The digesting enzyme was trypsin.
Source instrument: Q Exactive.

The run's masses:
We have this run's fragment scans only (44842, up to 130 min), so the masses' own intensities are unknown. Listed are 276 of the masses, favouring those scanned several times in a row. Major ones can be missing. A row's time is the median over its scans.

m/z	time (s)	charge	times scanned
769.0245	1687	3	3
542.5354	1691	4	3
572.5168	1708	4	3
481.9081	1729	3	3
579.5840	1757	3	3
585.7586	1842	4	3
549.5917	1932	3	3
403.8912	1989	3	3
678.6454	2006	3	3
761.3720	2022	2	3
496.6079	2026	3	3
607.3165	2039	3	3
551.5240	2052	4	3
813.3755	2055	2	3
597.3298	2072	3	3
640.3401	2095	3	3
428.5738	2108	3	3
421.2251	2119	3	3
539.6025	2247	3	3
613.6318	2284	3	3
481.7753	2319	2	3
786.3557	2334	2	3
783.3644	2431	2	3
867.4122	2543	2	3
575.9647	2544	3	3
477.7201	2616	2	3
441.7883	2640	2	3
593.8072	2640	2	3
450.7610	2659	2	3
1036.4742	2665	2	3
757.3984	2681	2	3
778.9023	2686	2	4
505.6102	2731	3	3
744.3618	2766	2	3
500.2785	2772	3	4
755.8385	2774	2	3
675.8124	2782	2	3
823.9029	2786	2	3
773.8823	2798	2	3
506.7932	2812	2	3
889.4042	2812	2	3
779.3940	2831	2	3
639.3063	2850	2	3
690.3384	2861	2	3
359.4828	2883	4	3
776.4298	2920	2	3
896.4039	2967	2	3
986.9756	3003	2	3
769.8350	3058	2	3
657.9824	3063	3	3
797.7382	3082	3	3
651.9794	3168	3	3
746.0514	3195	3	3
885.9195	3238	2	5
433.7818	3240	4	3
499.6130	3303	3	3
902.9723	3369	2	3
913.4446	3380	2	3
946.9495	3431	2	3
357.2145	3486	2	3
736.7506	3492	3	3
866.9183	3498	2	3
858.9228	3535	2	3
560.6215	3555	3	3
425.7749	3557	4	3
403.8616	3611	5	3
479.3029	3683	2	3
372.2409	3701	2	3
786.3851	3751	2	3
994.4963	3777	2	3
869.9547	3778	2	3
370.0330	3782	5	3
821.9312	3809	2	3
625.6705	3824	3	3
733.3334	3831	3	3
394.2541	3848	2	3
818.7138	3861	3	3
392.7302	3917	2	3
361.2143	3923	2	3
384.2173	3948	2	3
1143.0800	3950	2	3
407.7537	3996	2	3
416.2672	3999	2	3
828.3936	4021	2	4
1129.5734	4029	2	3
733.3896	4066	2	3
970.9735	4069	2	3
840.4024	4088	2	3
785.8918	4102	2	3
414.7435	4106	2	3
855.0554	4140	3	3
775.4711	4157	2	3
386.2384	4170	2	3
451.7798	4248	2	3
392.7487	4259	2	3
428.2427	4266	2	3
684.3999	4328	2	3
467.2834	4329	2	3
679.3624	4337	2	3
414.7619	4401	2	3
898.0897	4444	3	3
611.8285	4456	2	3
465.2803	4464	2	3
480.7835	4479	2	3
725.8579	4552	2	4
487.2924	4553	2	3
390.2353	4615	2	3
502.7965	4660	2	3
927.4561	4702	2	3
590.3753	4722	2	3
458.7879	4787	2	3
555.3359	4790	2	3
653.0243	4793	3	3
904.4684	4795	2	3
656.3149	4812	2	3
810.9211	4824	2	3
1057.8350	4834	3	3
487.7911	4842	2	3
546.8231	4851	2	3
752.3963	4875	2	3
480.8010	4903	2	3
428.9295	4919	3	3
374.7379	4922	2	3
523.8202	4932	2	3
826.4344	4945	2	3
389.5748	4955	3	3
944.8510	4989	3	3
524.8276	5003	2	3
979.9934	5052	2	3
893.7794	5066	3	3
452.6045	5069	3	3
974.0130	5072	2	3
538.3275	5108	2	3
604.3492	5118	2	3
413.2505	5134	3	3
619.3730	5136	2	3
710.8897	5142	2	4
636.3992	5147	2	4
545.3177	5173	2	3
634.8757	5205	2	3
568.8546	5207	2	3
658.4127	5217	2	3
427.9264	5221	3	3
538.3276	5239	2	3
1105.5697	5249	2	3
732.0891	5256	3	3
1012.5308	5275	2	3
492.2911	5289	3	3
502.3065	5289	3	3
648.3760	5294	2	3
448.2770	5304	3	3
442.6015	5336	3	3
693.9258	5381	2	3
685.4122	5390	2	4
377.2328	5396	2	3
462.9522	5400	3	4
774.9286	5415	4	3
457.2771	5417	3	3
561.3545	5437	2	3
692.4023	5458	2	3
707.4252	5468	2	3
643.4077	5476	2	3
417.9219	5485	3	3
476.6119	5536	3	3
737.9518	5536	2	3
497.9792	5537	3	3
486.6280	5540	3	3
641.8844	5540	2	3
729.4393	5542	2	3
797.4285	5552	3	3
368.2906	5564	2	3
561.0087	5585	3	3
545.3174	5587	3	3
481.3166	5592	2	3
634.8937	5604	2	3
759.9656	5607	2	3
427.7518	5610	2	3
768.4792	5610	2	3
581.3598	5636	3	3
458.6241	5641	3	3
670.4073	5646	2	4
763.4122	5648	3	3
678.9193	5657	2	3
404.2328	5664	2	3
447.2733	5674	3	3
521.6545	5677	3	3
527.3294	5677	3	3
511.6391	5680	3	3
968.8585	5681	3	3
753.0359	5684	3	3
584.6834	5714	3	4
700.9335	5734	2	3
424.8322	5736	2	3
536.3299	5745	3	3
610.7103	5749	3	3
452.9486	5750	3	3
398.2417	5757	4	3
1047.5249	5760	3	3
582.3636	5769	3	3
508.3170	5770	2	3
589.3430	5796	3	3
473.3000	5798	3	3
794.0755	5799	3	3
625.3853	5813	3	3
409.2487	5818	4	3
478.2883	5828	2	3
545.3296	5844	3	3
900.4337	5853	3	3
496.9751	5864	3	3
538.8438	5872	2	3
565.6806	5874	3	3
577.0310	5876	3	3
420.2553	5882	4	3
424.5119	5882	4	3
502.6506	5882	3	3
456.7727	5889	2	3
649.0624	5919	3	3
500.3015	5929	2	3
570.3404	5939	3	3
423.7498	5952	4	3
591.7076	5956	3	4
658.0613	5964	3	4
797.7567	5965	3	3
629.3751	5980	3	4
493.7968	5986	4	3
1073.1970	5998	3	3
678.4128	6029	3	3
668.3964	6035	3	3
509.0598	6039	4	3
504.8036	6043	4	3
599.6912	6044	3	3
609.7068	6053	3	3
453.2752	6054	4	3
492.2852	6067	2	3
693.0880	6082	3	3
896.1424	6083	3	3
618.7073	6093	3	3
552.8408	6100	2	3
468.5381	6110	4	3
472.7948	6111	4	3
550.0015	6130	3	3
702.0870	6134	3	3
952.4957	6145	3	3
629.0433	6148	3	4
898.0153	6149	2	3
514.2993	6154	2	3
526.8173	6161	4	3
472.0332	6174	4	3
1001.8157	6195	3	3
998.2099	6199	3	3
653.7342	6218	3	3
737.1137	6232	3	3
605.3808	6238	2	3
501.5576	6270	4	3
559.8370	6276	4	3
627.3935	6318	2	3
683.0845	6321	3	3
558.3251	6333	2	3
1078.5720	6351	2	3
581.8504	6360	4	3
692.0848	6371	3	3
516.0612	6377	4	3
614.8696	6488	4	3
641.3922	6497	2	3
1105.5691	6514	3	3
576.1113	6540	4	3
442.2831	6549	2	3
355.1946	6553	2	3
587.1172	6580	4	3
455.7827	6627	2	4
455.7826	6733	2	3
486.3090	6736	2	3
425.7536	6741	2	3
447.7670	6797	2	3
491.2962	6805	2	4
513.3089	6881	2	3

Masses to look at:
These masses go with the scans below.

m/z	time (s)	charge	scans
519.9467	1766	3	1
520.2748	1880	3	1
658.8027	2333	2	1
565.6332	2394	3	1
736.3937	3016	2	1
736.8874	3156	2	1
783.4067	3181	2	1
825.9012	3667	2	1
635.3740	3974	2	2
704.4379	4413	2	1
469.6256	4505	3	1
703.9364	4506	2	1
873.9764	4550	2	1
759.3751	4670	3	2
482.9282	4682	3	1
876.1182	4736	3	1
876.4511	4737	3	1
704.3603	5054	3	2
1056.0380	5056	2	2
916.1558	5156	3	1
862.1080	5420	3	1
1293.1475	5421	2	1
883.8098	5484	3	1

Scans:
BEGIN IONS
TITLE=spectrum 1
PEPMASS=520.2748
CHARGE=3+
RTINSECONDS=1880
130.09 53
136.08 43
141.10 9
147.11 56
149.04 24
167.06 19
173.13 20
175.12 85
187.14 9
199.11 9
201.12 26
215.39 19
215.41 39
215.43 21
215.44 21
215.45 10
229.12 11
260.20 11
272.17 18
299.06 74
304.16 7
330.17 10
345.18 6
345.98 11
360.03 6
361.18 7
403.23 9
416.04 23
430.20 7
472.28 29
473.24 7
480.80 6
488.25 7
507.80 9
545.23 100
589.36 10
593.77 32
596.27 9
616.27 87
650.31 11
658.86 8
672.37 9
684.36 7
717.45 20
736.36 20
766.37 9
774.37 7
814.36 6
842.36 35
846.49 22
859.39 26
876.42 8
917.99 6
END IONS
Plausible peptides:
1. SRGEN(deam)APQ(deam)KTDLLK (confident)
Peak annotations:
* 130.09 = y1-NH3
* 147.11 = y1
* 187.14 = y3++
* 201.12 = int. DL-CO
* 229.12 = int. DL
* 260.20 = y2
* 330.17 = int. TDL
* 345.18 = int. KTD
* 430.20 = b4
* 472.28 = y8++
* 507.80 = y9++
* 545.23 = b5
* 589.36 = y5
* 593.77 = b11++
* 616.27 = b6
* 650.31 = b12++
* 684.36 = int. PQ(deam)KTDL
* 717.45 = y6
* 842.36 = b8
* 846.49 = y7

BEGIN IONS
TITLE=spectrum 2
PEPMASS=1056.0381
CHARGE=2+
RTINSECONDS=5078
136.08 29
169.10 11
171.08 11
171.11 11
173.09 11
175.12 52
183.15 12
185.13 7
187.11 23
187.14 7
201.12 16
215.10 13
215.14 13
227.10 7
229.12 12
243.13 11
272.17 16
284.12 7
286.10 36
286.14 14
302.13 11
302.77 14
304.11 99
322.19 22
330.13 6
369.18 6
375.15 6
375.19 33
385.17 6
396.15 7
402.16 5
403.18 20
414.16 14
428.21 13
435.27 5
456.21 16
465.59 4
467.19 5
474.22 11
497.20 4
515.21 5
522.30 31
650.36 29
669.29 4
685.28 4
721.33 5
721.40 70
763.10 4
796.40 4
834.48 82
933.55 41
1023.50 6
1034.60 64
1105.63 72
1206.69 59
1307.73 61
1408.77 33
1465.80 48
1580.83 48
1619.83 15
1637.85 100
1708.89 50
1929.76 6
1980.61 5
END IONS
Plausible peptides:
1. TSDVAGDGTTTATVLAQSIFR (confident)
Peak annotations:
* 171.08 = b2-H2O
* 171.11 = int. VA
* 173.09 = int. TA
* 175.12 = y1
* 185.13 = int. LA
* 187.11 = int. DV-CO
* 201.12 = int. TV
* 215.10 = int. DV
* 284.12 = int. SDV-H2O
* 286.10 = b3-H2O
* 286.14 = int. DVA
* 302.13 = int. SDV
* 304.11 = b3
* 322.19 = y2
* 375.15 = int. DGTT
* 375.19 = a4
* 385.17 = b4-H2O
* 403.18 = b4
* 435.27 = y3
* 456.21 = b5-H2O
* 474.22 = b5
* 522.30 = y4
* 650.36 = y5
* 685.28 = b8-H2O
* 721.40 = y6
* 834.48 = y7
* 933.55 = y8
* 1034.60 = y9
* 1105.63 = y10
* 1206.69 = y11
* 1307.73 = y12
* 1408.77 = y13
* 1465.80 = y14
* 1580.83 = y15
* 1619.83 = y16-H2O
* 1637.85 = y16
* 1708.89 = y17

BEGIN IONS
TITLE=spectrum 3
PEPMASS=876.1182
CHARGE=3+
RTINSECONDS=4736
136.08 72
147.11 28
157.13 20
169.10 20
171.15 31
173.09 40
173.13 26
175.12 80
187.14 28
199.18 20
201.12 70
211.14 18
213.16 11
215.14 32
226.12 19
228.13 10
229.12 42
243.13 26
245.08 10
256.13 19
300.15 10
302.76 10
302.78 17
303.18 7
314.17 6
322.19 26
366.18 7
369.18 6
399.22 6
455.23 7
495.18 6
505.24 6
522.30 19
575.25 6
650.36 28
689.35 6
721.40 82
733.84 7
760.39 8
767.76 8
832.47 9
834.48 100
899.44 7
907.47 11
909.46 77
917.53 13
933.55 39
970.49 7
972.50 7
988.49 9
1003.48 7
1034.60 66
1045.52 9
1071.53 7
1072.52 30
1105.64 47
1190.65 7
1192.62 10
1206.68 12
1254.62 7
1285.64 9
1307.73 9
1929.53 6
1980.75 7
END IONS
Plausible peptides:
1. EVASKTSDVAGDGTTTATVLAQSIFR isolated at M+1 (confident)
Peak annotations:
* 173.09 = int. TA
* 175.12 = y1
* 201.12 = a2
* 213.16 = int. VL
* 228.13 = int. VAG
* 229.12 = b2
* 300.15 = b3
* 322.19 = y2
* 369.18 = b4-H2O
* 522.30 = y4
* 650.36 = y5
* 721.40 = y6
* 834.48 = y7
* 899.44 = b9-H2O
* 933.55 = y8
* 970.49 = b10-H2O
* 988.49 = b10
* 1034.60 = y9
* 1045.52 = b11
* 1105.64 = y10
* 1206.68 = y11
* 1307.73 = y12

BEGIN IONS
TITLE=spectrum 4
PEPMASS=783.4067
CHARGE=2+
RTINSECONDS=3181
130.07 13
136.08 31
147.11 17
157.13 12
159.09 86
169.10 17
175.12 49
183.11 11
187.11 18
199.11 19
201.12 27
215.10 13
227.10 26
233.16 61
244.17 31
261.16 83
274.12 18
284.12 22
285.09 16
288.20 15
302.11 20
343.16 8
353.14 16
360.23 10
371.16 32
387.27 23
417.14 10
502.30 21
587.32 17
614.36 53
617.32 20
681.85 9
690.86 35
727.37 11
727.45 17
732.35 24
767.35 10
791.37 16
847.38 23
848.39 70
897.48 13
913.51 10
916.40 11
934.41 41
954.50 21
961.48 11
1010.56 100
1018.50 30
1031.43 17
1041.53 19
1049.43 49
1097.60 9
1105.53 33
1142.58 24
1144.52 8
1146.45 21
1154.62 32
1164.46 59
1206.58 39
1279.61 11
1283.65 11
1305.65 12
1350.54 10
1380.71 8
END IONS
Plausible peptides:
1. LFVTSGLGGM(ox)SGAQPK (confident)
Peak annotations:
* 147.11 = y1
* 233.16 = a2
* 244.17 = y2
* 261.16 = b2
* 360.23 = b3
* 587.32 = y6
* 727.37 = y8-CH4SO
* 791.37 = y8
* 848.39 = y9
* 897.48 = y10-CH4SO
* 954.50 = y11-CH4SO
* 961.48 = y10
* 1018.50 = y11
* 1041.53 = y12-CH4SO
* 1105.53 = y12
* 1142.58 = y13-CH4SO
* 1206.58 = y13
* 1305.65 = y14

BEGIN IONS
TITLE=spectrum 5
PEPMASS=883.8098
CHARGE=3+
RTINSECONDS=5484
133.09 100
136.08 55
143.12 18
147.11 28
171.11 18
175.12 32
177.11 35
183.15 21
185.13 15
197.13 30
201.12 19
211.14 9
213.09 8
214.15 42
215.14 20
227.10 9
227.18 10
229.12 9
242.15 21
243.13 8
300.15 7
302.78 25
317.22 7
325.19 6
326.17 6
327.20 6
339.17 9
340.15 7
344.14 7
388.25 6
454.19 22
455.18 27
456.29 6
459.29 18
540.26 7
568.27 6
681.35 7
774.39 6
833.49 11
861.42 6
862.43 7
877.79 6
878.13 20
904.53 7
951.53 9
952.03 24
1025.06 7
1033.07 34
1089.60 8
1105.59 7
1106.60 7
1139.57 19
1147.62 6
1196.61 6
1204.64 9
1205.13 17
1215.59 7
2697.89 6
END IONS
Plausible peptides:
1. QIDDIYGGRIQTLASNAFNIAAAVK (fairly confident)
Peak annotations:
* 136.08 = imm. Y
* 147.11 = y1
* 214.15 = a2
* 242.15 = b2
* 317.22 = y3
* 327.20 = int. IAAA
* 339.17 = b3-H2O
* 340.15 = b3-NH3
* 344.14 = int. IDD
* 388.25 = y4
* 454.19 = b4-H2O
* 455.18 = b4-NH3
* 459.29 = y5
* 568.27 = b5-NH3
* 833.49 = y8
* 877.79 = p-H2O+++
* 878.13 = p-NH3+++
* 904.53 = y9
* 951.53 = y19++
* 1033.07 = y20++
* 1089.60 = y21++
* 1105.59 = y11
* 1106.60 = y11 M+1
* 1204.64 = y23++
* 1205.13 = y23++ M+1

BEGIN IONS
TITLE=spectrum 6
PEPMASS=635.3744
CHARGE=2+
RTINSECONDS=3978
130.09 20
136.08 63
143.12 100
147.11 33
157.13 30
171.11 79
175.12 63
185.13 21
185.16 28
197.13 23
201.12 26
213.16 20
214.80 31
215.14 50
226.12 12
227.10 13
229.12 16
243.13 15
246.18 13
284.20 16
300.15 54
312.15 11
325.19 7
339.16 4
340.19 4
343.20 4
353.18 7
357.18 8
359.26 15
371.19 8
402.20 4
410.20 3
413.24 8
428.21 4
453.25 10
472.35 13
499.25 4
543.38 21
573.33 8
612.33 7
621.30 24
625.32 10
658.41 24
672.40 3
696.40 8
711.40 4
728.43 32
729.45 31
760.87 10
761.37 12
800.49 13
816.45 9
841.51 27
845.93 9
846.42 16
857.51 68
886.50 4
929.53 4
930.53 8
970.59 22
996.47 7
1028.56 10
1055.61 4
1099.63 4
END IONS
Plausible peptides:
1. IGEIGAAVLRDR (tentative)
Peak annotations:
* 143.12 = a2
* 171.11 = b2
* 175.12 = y1
* 284.20 = int. AVL
* 300.15 = b3
* 357.18 = int. GEIG
* 371.19 = int. EIGA
* 413.24 = b4
* 612.33 = b7
* 658.41 = y5
* 711.40 = b8
* 729.45 = y6
* 800.49 = y7
* 857.51 = y8
* 970.59 = y9
* 1099.63 = y10

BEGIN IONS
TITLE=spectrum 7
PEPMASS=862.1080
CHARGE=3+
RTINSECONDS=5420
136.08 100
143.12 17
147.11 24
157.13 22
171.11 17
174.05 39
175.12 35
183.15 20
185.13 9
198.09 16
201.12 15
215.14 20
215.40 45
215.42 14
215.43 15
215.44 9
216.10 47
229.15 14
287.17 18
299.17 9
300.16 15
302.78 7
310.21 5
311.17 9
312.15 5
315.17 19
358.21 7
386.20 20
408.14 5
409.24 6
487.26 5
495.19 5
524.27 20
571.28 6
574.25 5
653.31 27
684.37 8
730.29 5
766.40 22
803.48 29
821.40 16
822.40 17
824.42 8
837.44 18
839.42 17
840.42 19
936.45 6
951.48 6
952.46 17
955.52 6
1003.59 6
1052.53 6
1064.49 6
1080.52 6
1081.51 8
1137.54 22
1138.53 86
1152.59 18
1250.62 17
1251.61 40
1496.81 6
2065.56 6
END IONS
Plausible peptides:
1. SGAVAQGLSAINTYIGENAIEDYVK isolated at M+1 (fairly confident)
2. SGAVAQGLSAINTYIGEN(deam)AIEDYVK (doubtful)
The extra dalton could be deamidation or an isotope peak.
Peak annotations, taking the likeliest candidate:
* 136.08 = imm. Y
* 147.11 = y1
* 198.09 = b3-H2O
* 216.10 = b3
* 229.15 = y2-NH3
* 287.17 = a4
* 299.17 = int. VAQ
* 300.16 = int. IGE
* 315.17 = b4
* 358.21 = a5
* 386.20 = b5
* 408.14 = int. EDY
* 409.24 = y3
* 524.27 = y4
* 571.28 = b7
* 653.31 = y5
* 684.37 = b8
* 766.40 = y6
* 824.42 = b10-H2O
* 837.44 = y7
* 951.48 = y8
* 955.52 = b11
* 1052.53 = b12-NH3
* 1080.52 = y9
* 1137.54 = y10
* 1152.59 = b13-H2O
* 1250.62 = y11

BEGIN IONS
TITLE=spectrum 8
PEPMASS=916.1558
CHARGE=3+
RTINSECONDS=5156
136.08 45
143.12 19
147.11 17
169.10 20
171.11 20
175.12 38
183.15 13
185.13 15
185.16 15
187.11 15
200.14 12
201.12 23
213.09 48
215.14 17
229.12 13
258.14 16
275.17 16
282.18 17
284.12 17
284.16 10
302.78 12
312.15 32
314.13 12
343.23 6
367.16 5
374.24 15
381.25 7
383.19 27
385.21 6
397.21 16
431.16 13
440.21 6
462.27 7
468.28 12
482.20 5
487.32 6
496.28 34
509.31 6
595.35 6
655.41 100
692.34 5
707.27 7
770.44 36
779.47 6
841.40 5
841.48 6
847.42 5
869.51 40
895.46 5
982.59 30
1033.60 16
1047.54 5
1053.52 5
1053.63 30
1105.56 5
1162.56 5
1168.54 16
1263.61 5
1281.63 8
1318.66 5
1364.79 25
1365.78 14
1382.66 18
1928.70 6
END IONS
Plausible peptides:
1. GIKYPM(ox)ADFEITPDVAIVDPALVQK (confident)
Peak annotations:
* 136.08 = imm. Y
* 143.12 = a2
* 147.11 = y1
* 169.10 = int. PA
* 171.11 = b2
* 185.13 = int. AI
* 213.09 = int. PD
* 215.14 = int. IT
* 258.14 = y2-NH3
* 275.17 = y2
* 282.18 = b3-NH3
* 284.12 = int. DPA
* 312.15 = int. PDV
* 314.13 = int. TPD
* 374.24 = y3
* 381.25 = int. PALV
* 383.19 = int. PDVA
* 397.21 = int. DPAL
* 431.16 = int. PM(ox)AD
* 462.27 = b4
* 487.32 = y4
* 496.28 = int. PDVAI
* 509.31 = int. PALVQ
* 595.35 = int. PDVAIV
* 655.41 = y6
* 707.27 = int. PM(ox)ADFE
* 770.44 = y7
* 847.42 = b15++
* 869.51 = y8
* 982.59 = y9
* 1053.63 = y10
* 1168.54 = b10
* 1263.61 = b11-H2O
* 1281.63 = b11
* 1318.66 = b12-CH4SO
* 1382.66 = b12

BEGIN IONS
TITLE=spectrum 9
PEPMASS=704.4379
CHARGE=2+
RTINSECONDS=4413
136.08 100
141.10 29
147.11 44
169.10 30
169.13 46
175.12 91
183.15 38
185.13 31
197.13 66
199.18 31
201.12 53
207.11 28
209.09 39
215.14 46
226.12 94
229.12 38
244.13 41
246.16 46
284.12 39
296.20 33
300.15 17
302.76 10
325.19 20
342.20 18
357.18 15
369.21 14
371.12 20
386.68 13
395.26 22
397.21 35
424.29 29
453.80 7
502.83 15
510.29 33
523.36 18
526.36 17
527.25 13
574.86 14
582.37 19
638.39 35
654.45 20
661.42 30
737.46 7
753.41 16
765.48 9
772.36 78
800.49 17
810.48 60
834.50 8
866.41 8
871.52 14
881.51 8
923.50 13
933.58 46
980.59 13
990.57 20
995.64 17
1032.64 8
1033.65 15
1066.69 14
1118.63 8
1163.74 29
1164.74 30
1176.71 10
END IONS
Plausible peptides:
1. DKPADLIKPVVVL isolated at M+1 (confident)
Peak annotations:
* 226.12 = b2-H2O
* 244.13 = b2
* 526.36 = y5
* 527.25 = b5
* 582.37 = y11++
* 638.39 = b12++
* 654.45 = y6
* 753.41 = b7
* 881.51 = b8
* 995.64 = y9
* 1066.69 = y10
* 1163.74 = y11
* 1164.74 = y11 M+1
* 1176.71 = b11

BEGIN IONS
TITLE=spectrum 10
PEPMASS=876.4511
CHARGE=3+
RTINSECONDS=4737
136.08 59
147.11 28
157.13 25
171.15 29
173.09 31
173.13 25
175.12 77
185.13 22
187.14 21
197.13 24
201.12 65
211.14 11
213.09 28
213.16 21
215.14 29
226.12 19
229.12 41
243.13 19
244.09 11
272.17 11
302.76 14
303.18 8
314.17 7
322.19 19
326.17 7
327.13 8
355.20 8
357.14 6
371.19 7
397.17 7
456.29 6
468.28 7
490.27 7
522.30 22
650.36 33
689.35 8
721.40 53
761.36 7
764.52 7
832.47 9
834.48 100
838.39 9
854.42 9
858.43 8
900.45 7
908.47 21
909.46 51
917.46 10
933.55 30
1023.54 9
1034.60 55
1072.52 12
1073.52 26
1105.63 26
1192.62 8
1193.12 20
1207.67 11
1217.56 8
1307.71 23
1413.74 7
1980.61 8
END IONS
Plausible peptides:
1. EVASKTSDVAGDGTTTATVLAQSIFR isolated at M+2 (confident)
Peak annotations:
* 157.13 = int. LA-CO
* 173.09 = int. TA
* 175.12 = y1
* 185.13 = int. LA
* 201.12 = a2
* 213.16 = int. VL
* 229.12 = b2
* 244.09 = int. AGD
* 322.19 = y2
* 522.30 = y4
* 650.36 = y5
* 721.40 = y6
* 834.48 = y7
* 917.46 = b9
* 933.55 = y8
* 1034.60 = y9
* 1105.63 = y10
* 1217.56 = b13

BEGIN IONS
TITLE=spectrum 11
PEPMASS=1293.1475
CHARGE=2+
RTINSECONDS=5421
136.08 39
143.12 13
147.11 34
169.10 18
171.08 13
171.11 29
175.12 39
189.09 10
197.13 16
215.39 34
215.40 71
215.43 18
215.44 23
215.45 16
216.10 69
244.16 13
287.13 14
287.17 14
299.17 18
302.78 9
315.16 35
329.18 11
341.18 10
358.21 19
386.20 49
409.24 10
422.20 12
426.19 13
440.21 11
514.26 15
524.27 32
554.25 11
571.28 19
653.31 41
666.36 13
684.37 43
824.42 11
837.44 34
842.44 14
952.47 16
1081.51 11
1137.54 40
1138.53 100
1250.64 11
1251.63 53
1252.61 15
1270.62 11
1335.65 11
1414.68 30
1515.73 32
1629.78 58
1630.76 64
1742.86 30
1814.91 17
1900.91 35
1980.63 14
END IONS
Plausible peptides:
1. SGAVAQGLSAINTYIGEN(deam)AIEDYVK isolated at M+1 (fairly confident)
Peak annotations:
* 136.08 = imm. Y
* 143.12 = int. AV-CO
* 147.11 = y1
* 171.11 = int. AV
* 216.10 = b3
* 287.17 = a4
* 299.17 = int. VAQ
* 315.16 = b4
* 329.18 = int. INT
* 358.21 = a5
* 386.20 = b5
* 409.24 = y3
* 514.26 = b6
* 524.27 = y4
* 554.25 = b7-NH3
* 571.28 = b7
* 653.31 = y5
* 666.36 = b8-H2O
* 684.37 = b8
* 824.42 = b10-H2O
* 837.44 = y7
* 842.44 = b10
* 952.47 = y8
* 1081.51 = y9
* 1138.53 = y10
* 1251.63 = y11
* 1414.68 = y12
* 1515.73 = y13
* 1629.78 = y14
* 1742.86 = y15
* 1900.91 = y17

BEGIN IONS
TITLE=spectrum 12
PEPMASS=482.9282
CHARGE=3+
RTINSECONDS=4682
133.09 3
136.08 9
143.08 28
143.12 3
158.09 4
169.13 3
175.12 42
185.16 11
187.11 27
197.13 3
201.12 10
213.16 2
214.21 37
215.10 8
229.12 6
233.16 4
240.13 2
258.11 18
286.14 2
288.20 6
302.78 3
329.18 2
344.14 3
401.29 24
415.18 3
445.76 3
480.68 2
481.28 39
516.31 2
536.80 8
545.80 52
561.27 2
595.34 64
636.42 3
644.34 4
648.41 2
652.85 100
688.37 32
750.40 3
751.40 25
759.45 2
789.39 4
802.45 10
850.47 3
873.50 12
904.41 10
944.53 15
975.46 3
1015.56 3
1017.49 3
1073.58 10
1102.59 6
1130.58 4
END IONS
Plausible peptides:
1. AADVEAAFRDLLR (confident)
Peak annotations:
* 143.08 = b2
* 158.09 = y1-NH3
* 175.12 = y1
* 187.11 = int. DV-CO
* 201.12 = int. VE-CO
* 215.10 = int. DV
* 229.12 = int. VE
* 258.11 = b3
* 286.14 = int. ADV
* 288.20 = y2
* 344.14 = int. DVE
* 401.29 = y3
* 415.18 = int. ADVE
* 445.76 = y7++
* 481.28 = y8++
* 516.31 = y4
* 536.80 = y9-H2O++
* 545.80 = y9++
* 595.34 = y10++
* 644.34 = y11-NH3++
* 652.85 = y11++
* 688.37 = y12++
* 802.45 = y6-NH3
* 873.50 = y7-NH3
* 944.53 = y8-NH3
* 1073.58 = y9-NH3

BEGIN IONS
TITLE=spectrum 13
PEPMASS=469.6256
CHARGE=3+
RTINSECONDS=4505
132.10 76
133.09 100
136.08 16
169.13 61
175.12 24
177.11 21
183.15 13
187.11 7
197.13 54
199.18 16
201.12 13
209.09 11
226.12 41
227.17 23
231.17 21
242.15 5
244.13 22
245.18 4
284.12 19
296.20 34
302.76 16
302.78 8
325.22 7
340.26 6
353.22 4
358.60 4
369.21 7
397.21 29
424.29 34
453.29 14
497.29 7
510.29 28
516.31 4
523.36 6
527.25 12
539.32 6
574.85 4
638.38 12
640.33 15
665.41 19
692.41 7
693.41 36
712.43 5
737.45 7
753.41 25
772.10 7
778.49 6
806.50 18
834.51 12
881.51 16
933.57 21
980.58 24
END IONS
Plausible peptides:
1. DKPADLIKPVVVL (confident)
Peak annotations:
* 132.10 = y1
* 226.12 = b2-H2O
* 231.17 = y2
* 244.13 = b2
* 284.12 = int. PAD
* 296.20 = int. PVV
* 325.22 = int. KPV
* 397.21 = int. PADL
* 424.29 = int. KPVV
* 510.29 = int. PADLI
* 527.25 = b5
* 539.32 = b10++
* 638.38 = b12++
* 640.33 = b6
* 753.41 = b7
* 881.51 = b8

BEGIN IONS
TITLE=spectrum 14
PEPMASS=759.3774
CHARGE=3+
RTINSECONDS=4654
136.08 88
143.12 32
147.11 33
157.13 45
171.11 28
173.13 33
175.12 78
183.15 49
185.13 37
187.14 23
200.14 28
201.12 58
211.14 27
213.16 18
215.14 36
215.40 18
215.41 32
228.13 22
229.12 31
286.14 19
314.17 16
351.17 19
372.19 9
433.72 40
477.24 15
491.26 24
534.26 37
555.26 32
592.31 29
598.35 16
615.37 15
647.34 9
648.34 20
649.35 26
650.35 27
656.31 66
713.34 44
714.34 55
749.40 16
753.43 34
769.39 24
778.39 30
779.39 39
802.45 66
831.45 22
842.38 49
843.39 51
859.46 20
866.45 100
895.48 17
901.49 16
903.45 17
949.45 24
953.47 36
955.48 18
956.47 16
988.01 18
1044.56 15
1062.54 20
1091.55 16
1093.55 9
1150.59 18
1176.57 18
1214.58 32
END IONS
Plausible peptides:
1. AKGDLIM(diox)MGIGGFSPLTGFM(ox)GK (tentative)
2. AKGDLIMM(diox)GIGGFSPLTGFM(ox)GK (tentative)
Localization is not certain.
Peak annotations, taking the likeliest candidate:
* 147.11 = y1
* 200.14 = b2
* 228.13 = int. GIG
* 286.14 = int. GDL
* 351.17 = y3
* 372.19 = b4
* 433.72 = y8++
* 477.24 = y9++
* 491.26 = y5-CH4SO
* 555.26 = y5
* 592.31 = y6-CH4SO
* 598.35 = b6
* 656.31 = y6
* 769.39 = y7
* 802.45 = y8-CH4SO
* 866.45 = y8
* 949.45 = b9
* 953.47 = y9
* 1062.54 = b10
* 1150.59 = y12-CH4SO
* 1176.57 = b12
* 1214.58 = y12

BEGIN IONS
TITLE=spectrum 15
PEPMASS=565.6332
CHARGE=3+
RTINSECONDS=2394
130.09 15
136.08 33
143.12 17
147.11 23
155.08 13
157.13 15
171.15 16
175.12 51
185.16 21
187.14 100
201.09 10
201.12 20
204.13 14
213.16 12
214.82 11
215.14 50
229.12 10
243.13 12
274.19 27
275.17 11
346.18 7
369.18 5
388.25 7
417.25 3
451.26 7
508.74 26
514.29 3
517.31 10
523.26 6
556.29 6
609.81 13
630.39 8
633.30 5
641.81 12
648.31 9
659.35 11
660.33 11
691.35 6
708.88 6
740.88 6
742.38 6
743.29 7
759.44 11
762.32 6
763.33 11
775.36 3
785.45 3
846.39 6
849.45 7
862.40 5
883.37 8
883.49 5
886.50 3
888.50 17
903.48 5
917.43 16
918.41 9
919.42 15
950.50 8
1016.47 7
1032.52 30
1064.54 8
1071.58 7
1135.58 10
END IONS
Plausible peptides:
1. TLVVM(ox)ANTGEM(ox)KLAGK (confident)
Peak annotations:
* 130.09 = y1-NH3
* 147.11 = y1
* 187.14 = a2
* 204.13 = y2
* 215.14 = b2
* 275.17 = y3
* 346.18 = int. VVM(ox)
* 388.25 = y4
* 609.81 = y12-CH4SO++
* 633.30 = y12-NH3++
* 641.81 = y12++
* 659.35 = y13-CH4SO++
* 691.35 = y13++
* 708.88 = y14-CH4SO++
* 740.88 = y14++
* 785.45 = y8-CH4SO
* 849.45 = y8
* 886.50 = y9-CH4SO
* 950.50 = y9
* 1064.54 = y10
* 1071.58 = y11-CH4SO
* 1135.58 = y11

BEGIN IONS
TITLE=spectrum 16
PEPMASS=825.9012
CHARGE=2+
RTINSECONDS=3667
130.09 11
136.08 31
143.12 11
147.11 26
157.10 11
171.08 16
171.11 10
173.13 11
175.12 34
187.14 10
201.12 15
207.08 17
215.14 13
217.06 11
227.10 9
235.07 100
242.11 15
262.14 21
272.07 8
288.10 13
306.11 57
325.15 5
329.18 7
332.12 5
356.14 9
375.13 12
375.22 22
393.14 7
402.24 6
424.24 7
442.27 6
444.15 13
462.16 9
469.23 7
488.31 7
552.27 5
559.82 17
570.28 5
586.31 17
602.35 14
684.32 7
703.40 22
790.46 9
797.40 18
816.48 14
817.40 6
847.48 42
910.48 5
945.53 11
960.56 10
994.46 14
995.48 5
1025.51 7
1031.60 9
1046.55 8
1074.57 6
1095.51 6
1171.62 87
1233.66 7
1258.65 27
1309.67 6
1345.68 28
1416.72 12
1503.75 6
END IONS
Plausible peptides:
1. M(ox)SASSPEELTNIIDK (confident)
Peak annotations:
* 130.09 = y1-NH3
* 147.11 = y1
* 171.08 = b2-CH4SO
* 187.14 = int. LT-CO
* 207.08 = a2
* 215.14 = int. LT
* 217.06 = b2-H2O
* 227.10 = int. PE
* 235.07 = b2
* 242.11 = b3-CH4SO
* 262.14 = y2
* 288.10 = b3-H2O
* 306.11 = b3
* 329.18 = int. LTN
* 356.14 = int. PEE
* 375.13 = b4-H2O
* 375.22 = y3
* 393.14 = b4
* 442.27 = int. LTNI
* 462.16 = b5-H2O
* 469.23 = int. PEEL
* 488.31 = y4
* 570.28 = int. PEELT
* 586.31 = y10++
* 602.35 = y5
* 684.32 = int. PEELTN
* 703.40 = y6
* 816.48 = y7
* 945.53 = y8
* 1074.57 = y9
* 1171.62 = y10
* 1258.65 = y11
* 1345.68 = y12
* 1416.72 = y13
* 1503.75 = y14

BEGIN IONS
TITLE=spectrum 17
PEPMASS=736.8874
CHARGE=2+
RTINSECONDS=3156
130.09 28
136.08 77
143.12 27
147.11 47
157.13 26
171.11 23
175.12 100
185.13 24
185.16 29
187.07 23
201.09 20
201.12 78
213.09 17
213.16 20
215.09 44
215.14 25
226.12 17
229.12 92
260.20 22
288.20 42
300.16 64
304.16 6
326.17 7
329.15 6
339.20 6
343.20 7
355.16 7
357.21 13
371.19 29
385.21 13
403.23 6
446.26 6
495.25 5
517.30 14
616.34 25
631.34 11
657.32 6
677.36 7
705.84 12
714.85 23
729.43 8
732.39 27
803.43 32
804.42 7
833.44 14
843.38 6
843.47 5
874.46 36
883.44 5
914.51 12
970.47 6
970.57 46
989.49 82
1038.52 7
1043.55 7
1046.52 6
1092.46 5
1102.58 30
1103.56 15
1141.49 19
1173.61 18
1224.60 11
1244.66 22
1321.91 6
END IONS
Plausible peptides:
1. VEAALN(deam)AATNAADLK (confident)
Peak annotations:
* 130.09 = y1-NH3
* 147.11 = y1
* 157.13 = int. AL-CO
* 185.13 = int. AL
* 187.07 = int. N(deam)A
* 201.09 = int. EA
* 201.12 = a2
* 229.12 = b2
* 260.20 = y2
* 300.16 = b3
* 343.20 = a4
* 357.21 = y3-H2O
* 371.19 = b4
* 385.21 = int. EAAL
* 446.26 = y4
* 495.25 = y10++
* 517.30 = y5
* 631.34 = y6
* 732.39 = y7
* 803.43 = y8
* 874.46 = y9
* 989.49 = y10
* 1102.58 = y11
* 1173.61 = y12
* 1244.66 = y13

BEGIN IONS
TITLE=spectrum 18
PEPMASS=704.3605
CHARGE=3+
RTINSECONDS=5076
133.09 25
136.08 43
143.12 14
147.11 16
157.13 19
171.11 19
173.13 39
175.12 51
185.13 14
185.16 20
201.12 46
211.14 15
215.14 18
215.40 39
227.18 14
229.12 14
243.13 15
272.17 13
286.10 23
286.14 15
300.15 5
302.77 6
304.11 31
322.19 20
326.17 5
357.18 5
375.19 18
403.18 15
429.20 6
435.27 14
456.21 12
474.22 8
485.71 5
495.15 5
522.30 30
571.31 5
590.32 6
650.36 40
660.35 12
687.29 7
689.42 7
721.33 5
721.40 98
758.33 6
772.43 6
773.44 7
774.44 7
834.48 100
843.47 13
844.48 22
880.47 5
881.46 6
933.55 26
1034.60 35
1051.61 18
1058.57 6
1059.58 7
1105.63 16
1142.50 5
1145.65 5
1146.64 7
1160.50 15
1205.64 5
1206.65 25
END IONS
The same neutral mass as scan 2, at another charge and at about the same time. The peaks in common include that scan's y3, y4, y5, y6, y7, y8, y9 and y10.
Plausible peptides:
1. TSDVAGDGTTTATVLAQSIFR (confident)
Peak annotations:
* 143.12 = int. VA-CO
* 157.13 = int. LA-CO
* 171.11 = int. VA
* 173.13 = int. TV-CO
* 175.12 = y1
* 185.13 = int. LA
* 201.12 = int. TV
* 286.10 = b3-H2O
* 286.14 = int. DVA
* 304.11 = b3
* 322.19 = y2
* 375.19 = a4
* 403.18 = b4
* 435.27 = y3
* 456.21 = b5-H2O
* 474.22 = b5
* 522.30 = y4
* 650.36 = y5
* 721.40 = y6
* 834.48 = y7
* 933.55 = y8
* 1034.60 = y9
* 1105.63 = y10
* 1160.50 = b13-H2O

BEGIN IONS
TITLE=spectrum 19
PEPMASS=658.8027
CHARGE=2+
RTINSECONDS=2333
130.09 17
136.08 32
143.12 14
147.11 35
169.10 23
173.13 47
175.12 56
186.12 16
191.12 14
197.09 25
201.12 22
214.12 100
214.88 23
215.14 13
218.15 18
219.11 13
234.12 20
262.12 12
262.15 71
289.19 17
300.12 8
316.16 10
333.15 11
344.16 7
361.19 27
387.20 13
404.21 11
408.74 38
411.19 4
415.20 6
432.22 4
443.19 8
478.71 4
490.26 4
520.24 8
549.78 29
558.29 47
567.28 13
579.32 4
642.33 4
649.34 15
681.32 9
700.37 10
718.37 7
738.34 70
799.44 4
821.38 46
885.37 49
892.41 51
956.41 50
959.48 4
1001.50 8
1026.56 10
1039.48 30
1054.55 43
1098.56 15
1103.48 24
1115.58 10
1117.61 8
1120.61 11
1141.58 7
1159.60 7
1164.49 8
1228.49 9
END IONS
Plausible peptides:
1. VNFAM(ox)GNYDAAK (confident)
Peak annotations:
* 130.09 = y1-NH3
* 136.08 = imm. Y
* 147.11 = y1
* 186.12 = a2
* 191.12 = int. FA-CO
* 197.09 = b2-NH3
* 201.12 = y2-NH3
* 214.12 = b2
* 218.15 = y2
* 219.11 = int. FA
* 234.12 = int. NF-CO
* 262.12 = int. NF
* 289.19 = y3
* 333.15 = int. NFA
* 344.16 = b3-NH3
* 361.19 = b3
* 404.21 = y4
* 411.19 = y8-CH4SO++
* 415.20 = b4-NH3
* 432.22 = b4
* 443.19 = y8++
* 478.71 = y9++
* 567.28 = y5
* 681.32 = y6
* 738.34 = y7
* 821.38 = y8-CH4SO
* 885.37 = y8
* 892.41 = y9-CH4SO
* 956.41 = y9
* 1039.48 = y10-CH4SO
* 1103.48 = y10

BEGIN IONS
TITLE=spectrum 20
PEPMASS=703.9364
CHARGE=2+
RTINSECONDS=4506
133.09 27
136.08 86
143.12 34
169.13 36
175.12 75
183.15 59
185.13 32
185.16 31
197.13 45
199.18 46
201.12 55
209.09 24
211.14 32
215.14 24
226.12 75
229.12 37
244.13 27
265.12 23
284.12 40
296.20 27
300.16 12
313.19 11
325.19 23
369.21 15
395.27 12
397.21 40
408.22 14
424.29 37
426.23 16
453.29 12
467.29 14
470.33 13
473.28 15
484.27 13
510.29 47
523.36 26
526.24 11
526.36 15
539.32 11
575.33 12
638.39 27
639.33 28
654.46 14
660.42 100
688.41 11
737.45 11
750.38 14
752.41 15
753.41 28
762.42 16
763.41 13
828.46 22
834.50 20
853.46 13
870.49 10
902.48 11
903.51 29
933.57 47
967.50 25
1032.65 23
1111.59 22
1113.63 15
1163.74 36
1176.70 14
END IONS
Same neutral mass as scan 13, at another charge and at about the same time. The peaks in common include that scan's b2, b7, b10++ and b12++.
Plausible peptides:
1. DKPADLIKPVVVL (fairly confident)
Peak annotations:
* 226.12 = b2-H2O
* 244.13 = b2
* 313.19 = a3
* 526.36 = y5
* 539.32 = b10++
* 638.39 = b12++
* 654.46 = y6
* 753.41 = b7
* 1163.74 = y11
* 1176.70 = b11

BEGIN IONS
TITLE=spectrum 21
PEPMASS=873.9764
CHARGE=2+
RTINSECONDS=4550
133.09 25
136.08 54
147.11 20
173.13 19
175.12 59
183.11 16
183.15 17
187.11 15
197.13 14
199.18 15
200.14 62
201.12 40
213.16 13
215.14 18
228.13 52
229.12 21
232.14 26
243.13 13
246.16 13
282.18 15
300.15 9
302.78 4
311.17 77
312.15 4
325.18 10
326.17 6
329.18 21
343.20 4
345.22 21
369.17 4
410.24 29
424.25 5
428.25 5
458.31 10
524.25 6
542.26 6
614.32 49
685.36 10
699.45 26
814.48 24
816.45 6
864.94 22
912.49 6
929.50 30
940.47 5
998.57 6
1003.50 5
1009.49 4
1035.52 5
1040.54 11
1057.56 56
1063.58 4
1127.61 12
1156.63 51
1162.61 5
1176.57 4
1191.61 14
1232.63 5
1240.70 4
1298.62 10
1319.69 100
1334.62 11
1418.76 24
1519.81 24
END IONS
Plausible peptides:
1. NITVYVQDDQLLLGR (confident)
Peak annotations:
* 136.08 = imm. Y
* 173.13 = int. TV-CO
* 175.12 = y1
* 183.11 = int. TV-H2O
* 197.13 = int. IT-H2O
* 200.14 = a2
* 201.12 = int. TV
* 215.14 = int. IT
* 228.13 = b2
* 232.14 = y2
* 311.17 = b3-H2O
* 312.15 = b3-NH3
* 329.18 = b3
* 345.22 = y3
* 410.24 = b4-H2O
* 428.25 = b4
* 458.31 = y4
* 699.45 = y6
* 814.48 = y7
* 912.49 = y8-NH3
* 929.50 = y8
* 1040.54 = y9-NH3
* 1057.56 = y9
* 1156.63 = y10
* 1319.69 = y11
* 1418.76 = y12
* 1519.81 = y13

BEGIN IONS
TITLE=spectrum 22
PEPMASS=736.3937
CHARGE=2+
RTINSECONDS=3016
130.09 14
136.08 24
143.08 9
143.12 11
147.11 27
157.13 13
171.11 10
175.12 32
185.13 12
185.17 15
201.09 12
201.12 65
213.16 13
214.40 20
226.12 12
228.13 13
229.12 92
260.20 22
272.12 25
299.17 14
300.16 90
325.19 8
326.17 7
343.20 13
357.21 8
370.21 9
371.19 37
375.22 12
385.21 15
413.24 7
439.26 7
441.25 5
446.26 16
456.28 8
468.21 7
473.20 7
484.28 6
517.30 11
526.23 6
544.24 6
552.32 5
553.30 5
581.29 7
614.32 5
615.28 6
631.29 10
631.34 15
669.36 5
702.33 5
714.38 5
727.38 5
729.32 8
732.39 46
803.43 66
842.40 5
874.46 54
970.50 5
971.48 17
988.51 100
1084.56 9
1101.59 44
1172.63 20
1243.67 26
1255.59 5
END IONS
Relative to scan 17, the neutral mass is about 0.99 Da lighter. The peaks in common include that scan's y1, y2, y4, y5, y6, y7, y8 and y9. Moved by the same mass: scan 17's y10 to 988.51, y11 to 1101.59, y12 to 1172.63, y13 to 1243.67.
Plausible peptides:
1. VEAALNAATNAADLK (confident)
Peak annotations:
* 130.09 = y1-NH3
* 143.08 = int. AA
* 147.11 = y1
* 157.13 = int. AL-CO
* 185.13 = int. AL
* 201.09 = int. EA
* 201.12 = a2
* 228.13 = int. LN
* 229.12 = b2
* 260.20 = y2
* 272.12 = int. EAA
* 299.17 = int. ALN
* 300.16 = b3
* 343.20 = a4
* 357.21 = y3-H2O
* 370.21 = int. AALN
* 371.19 = b4
* 375.22 = y3
* 385.21 = int. EAAL
* 446.26 = y4
* 456.28 = a5
* 484.28 = b5
* 517.30 = y5
* 581.29 = b6-NH3
* 614.32 = y6-NH3
* 631.34 = y6
* 669.36 = b7
* 714.38 = y7-H2O
* 727.38 = p-H2O++
* 732.39 = y7
* 803.43 = y8
* 874.46 = y9
* 970.50 = y10-H2O
* 971.48 = y10-NH3
* 988.51 = y10
* 1084.56 = y11-NH3
* 1101.59 = y11
* 1172.63 = y12
* 1243.67 = y13

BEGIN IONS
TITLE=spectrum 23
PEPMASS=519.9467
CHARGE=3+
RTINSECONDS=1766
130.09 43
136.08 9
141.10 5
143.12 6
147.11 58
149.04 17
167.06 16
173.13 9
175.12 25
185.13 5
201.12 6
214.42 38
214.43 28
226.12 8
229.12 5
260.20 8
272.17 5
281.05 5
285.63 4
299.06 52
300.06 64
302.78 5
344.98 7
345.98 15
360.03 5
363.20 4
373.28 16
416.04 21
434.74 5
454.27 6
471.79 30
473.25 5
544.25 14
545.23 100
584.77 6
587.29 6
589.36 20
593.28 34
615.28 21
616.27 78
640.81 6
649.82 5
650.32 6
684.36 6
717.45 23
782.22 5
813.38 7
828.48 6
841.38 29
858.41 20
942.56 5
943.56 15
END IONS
Against scan 1, the neutral mass is about 0.98 Da lighter. The peaks in common include scan 1's b5, b6, y1, y2, y5 and y6. Moved by the same mass, divided by the ion's charge: that scan's b8 to 841.38, b11++ to 593.28, b12++ to 649.82, y8++ to 471.79.
Plausible peptides:
1. SRGEN(deam)APQKTDLLK (fairly confident)
Peak annotations:
* 130.09 = y1-NH3
* 147.11 = y1
* 201.12 = int. DL-CO
* 226.12 = int. PQ
* 229.12 = int. DL
* 260.20 = y2
* 373.28 = y3
* 471.79 = y8++
* 545.23 = b5
* 584.77 = b11-NH3++
* 589.36 = y5
* 593.28 = b11++
* 616.27 = b6
* 640.81 = b12-H2O++
* 649.82 = b12++
* 650.32 = b12++ M+1
* 717.45 = y6
* 813.38 = a8
* 828.48 = y7-NH3
* 841.38 = b8
* 942.56 = y8

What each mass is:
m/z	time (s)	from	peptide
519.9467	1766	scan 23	SRGEN(deam)APQKTDLLK
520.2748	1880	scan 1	SRGEN(deam)APQ(deam)KTDLLK
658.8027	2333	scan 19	VNFAM(ox)GNYDAAK
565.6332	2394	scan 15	TLVVM(ox)ANTGEM(ox)KLAGK
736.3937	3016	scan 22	VEAALNAATNAADLK
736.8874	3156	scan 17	VEAALN(deam)AATNAADLK
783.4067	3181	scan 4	LFVTSGLGGM(ox)SGAQPK
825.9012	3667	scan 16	M(ox)SASSPEELTNIIDK
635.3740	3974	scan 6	IGEIGAAVLRDR (uncertain)
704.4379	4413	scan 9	DKPADLIKPVVVL isolated at M+1
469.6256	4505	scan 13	DKPADLIKPVVVL
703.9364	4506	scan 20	DKPADLIKPVVVL
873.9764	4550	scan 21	NITVYVQDDQLLLGR
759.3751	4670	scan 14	AKGDLIM(diox)MGIGGFSPLTGFM(ox)GK (site uncertain)
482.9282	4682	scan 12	AADVEAAFRDLLR
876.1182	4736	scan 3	EVASKTSDVAGDGTTTATVLAQSIFR isolated at M+1
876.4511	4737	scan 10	EVASKTSDVAGDGTTTATVLAQSIFR isolated at M+2
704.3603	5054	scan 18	TSDVAGDGTTTATVLAQSIFR
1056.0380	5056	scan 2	TSDVAGDGTTTATVLAQSIFR
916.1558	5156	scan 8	GIKYPM(ox)ADFEITPDVAIVDPALVQK
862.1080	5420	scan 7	SGAVAQGLSAINTYIGENAIEDYVK isolated at M+1
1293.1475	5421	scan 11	SGAVAQGLSAINTYIGEN(deam)AIEDYVK isolated at M+1
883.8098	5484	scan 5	QIDDIYGGRIQTLASNAFNIAAAVK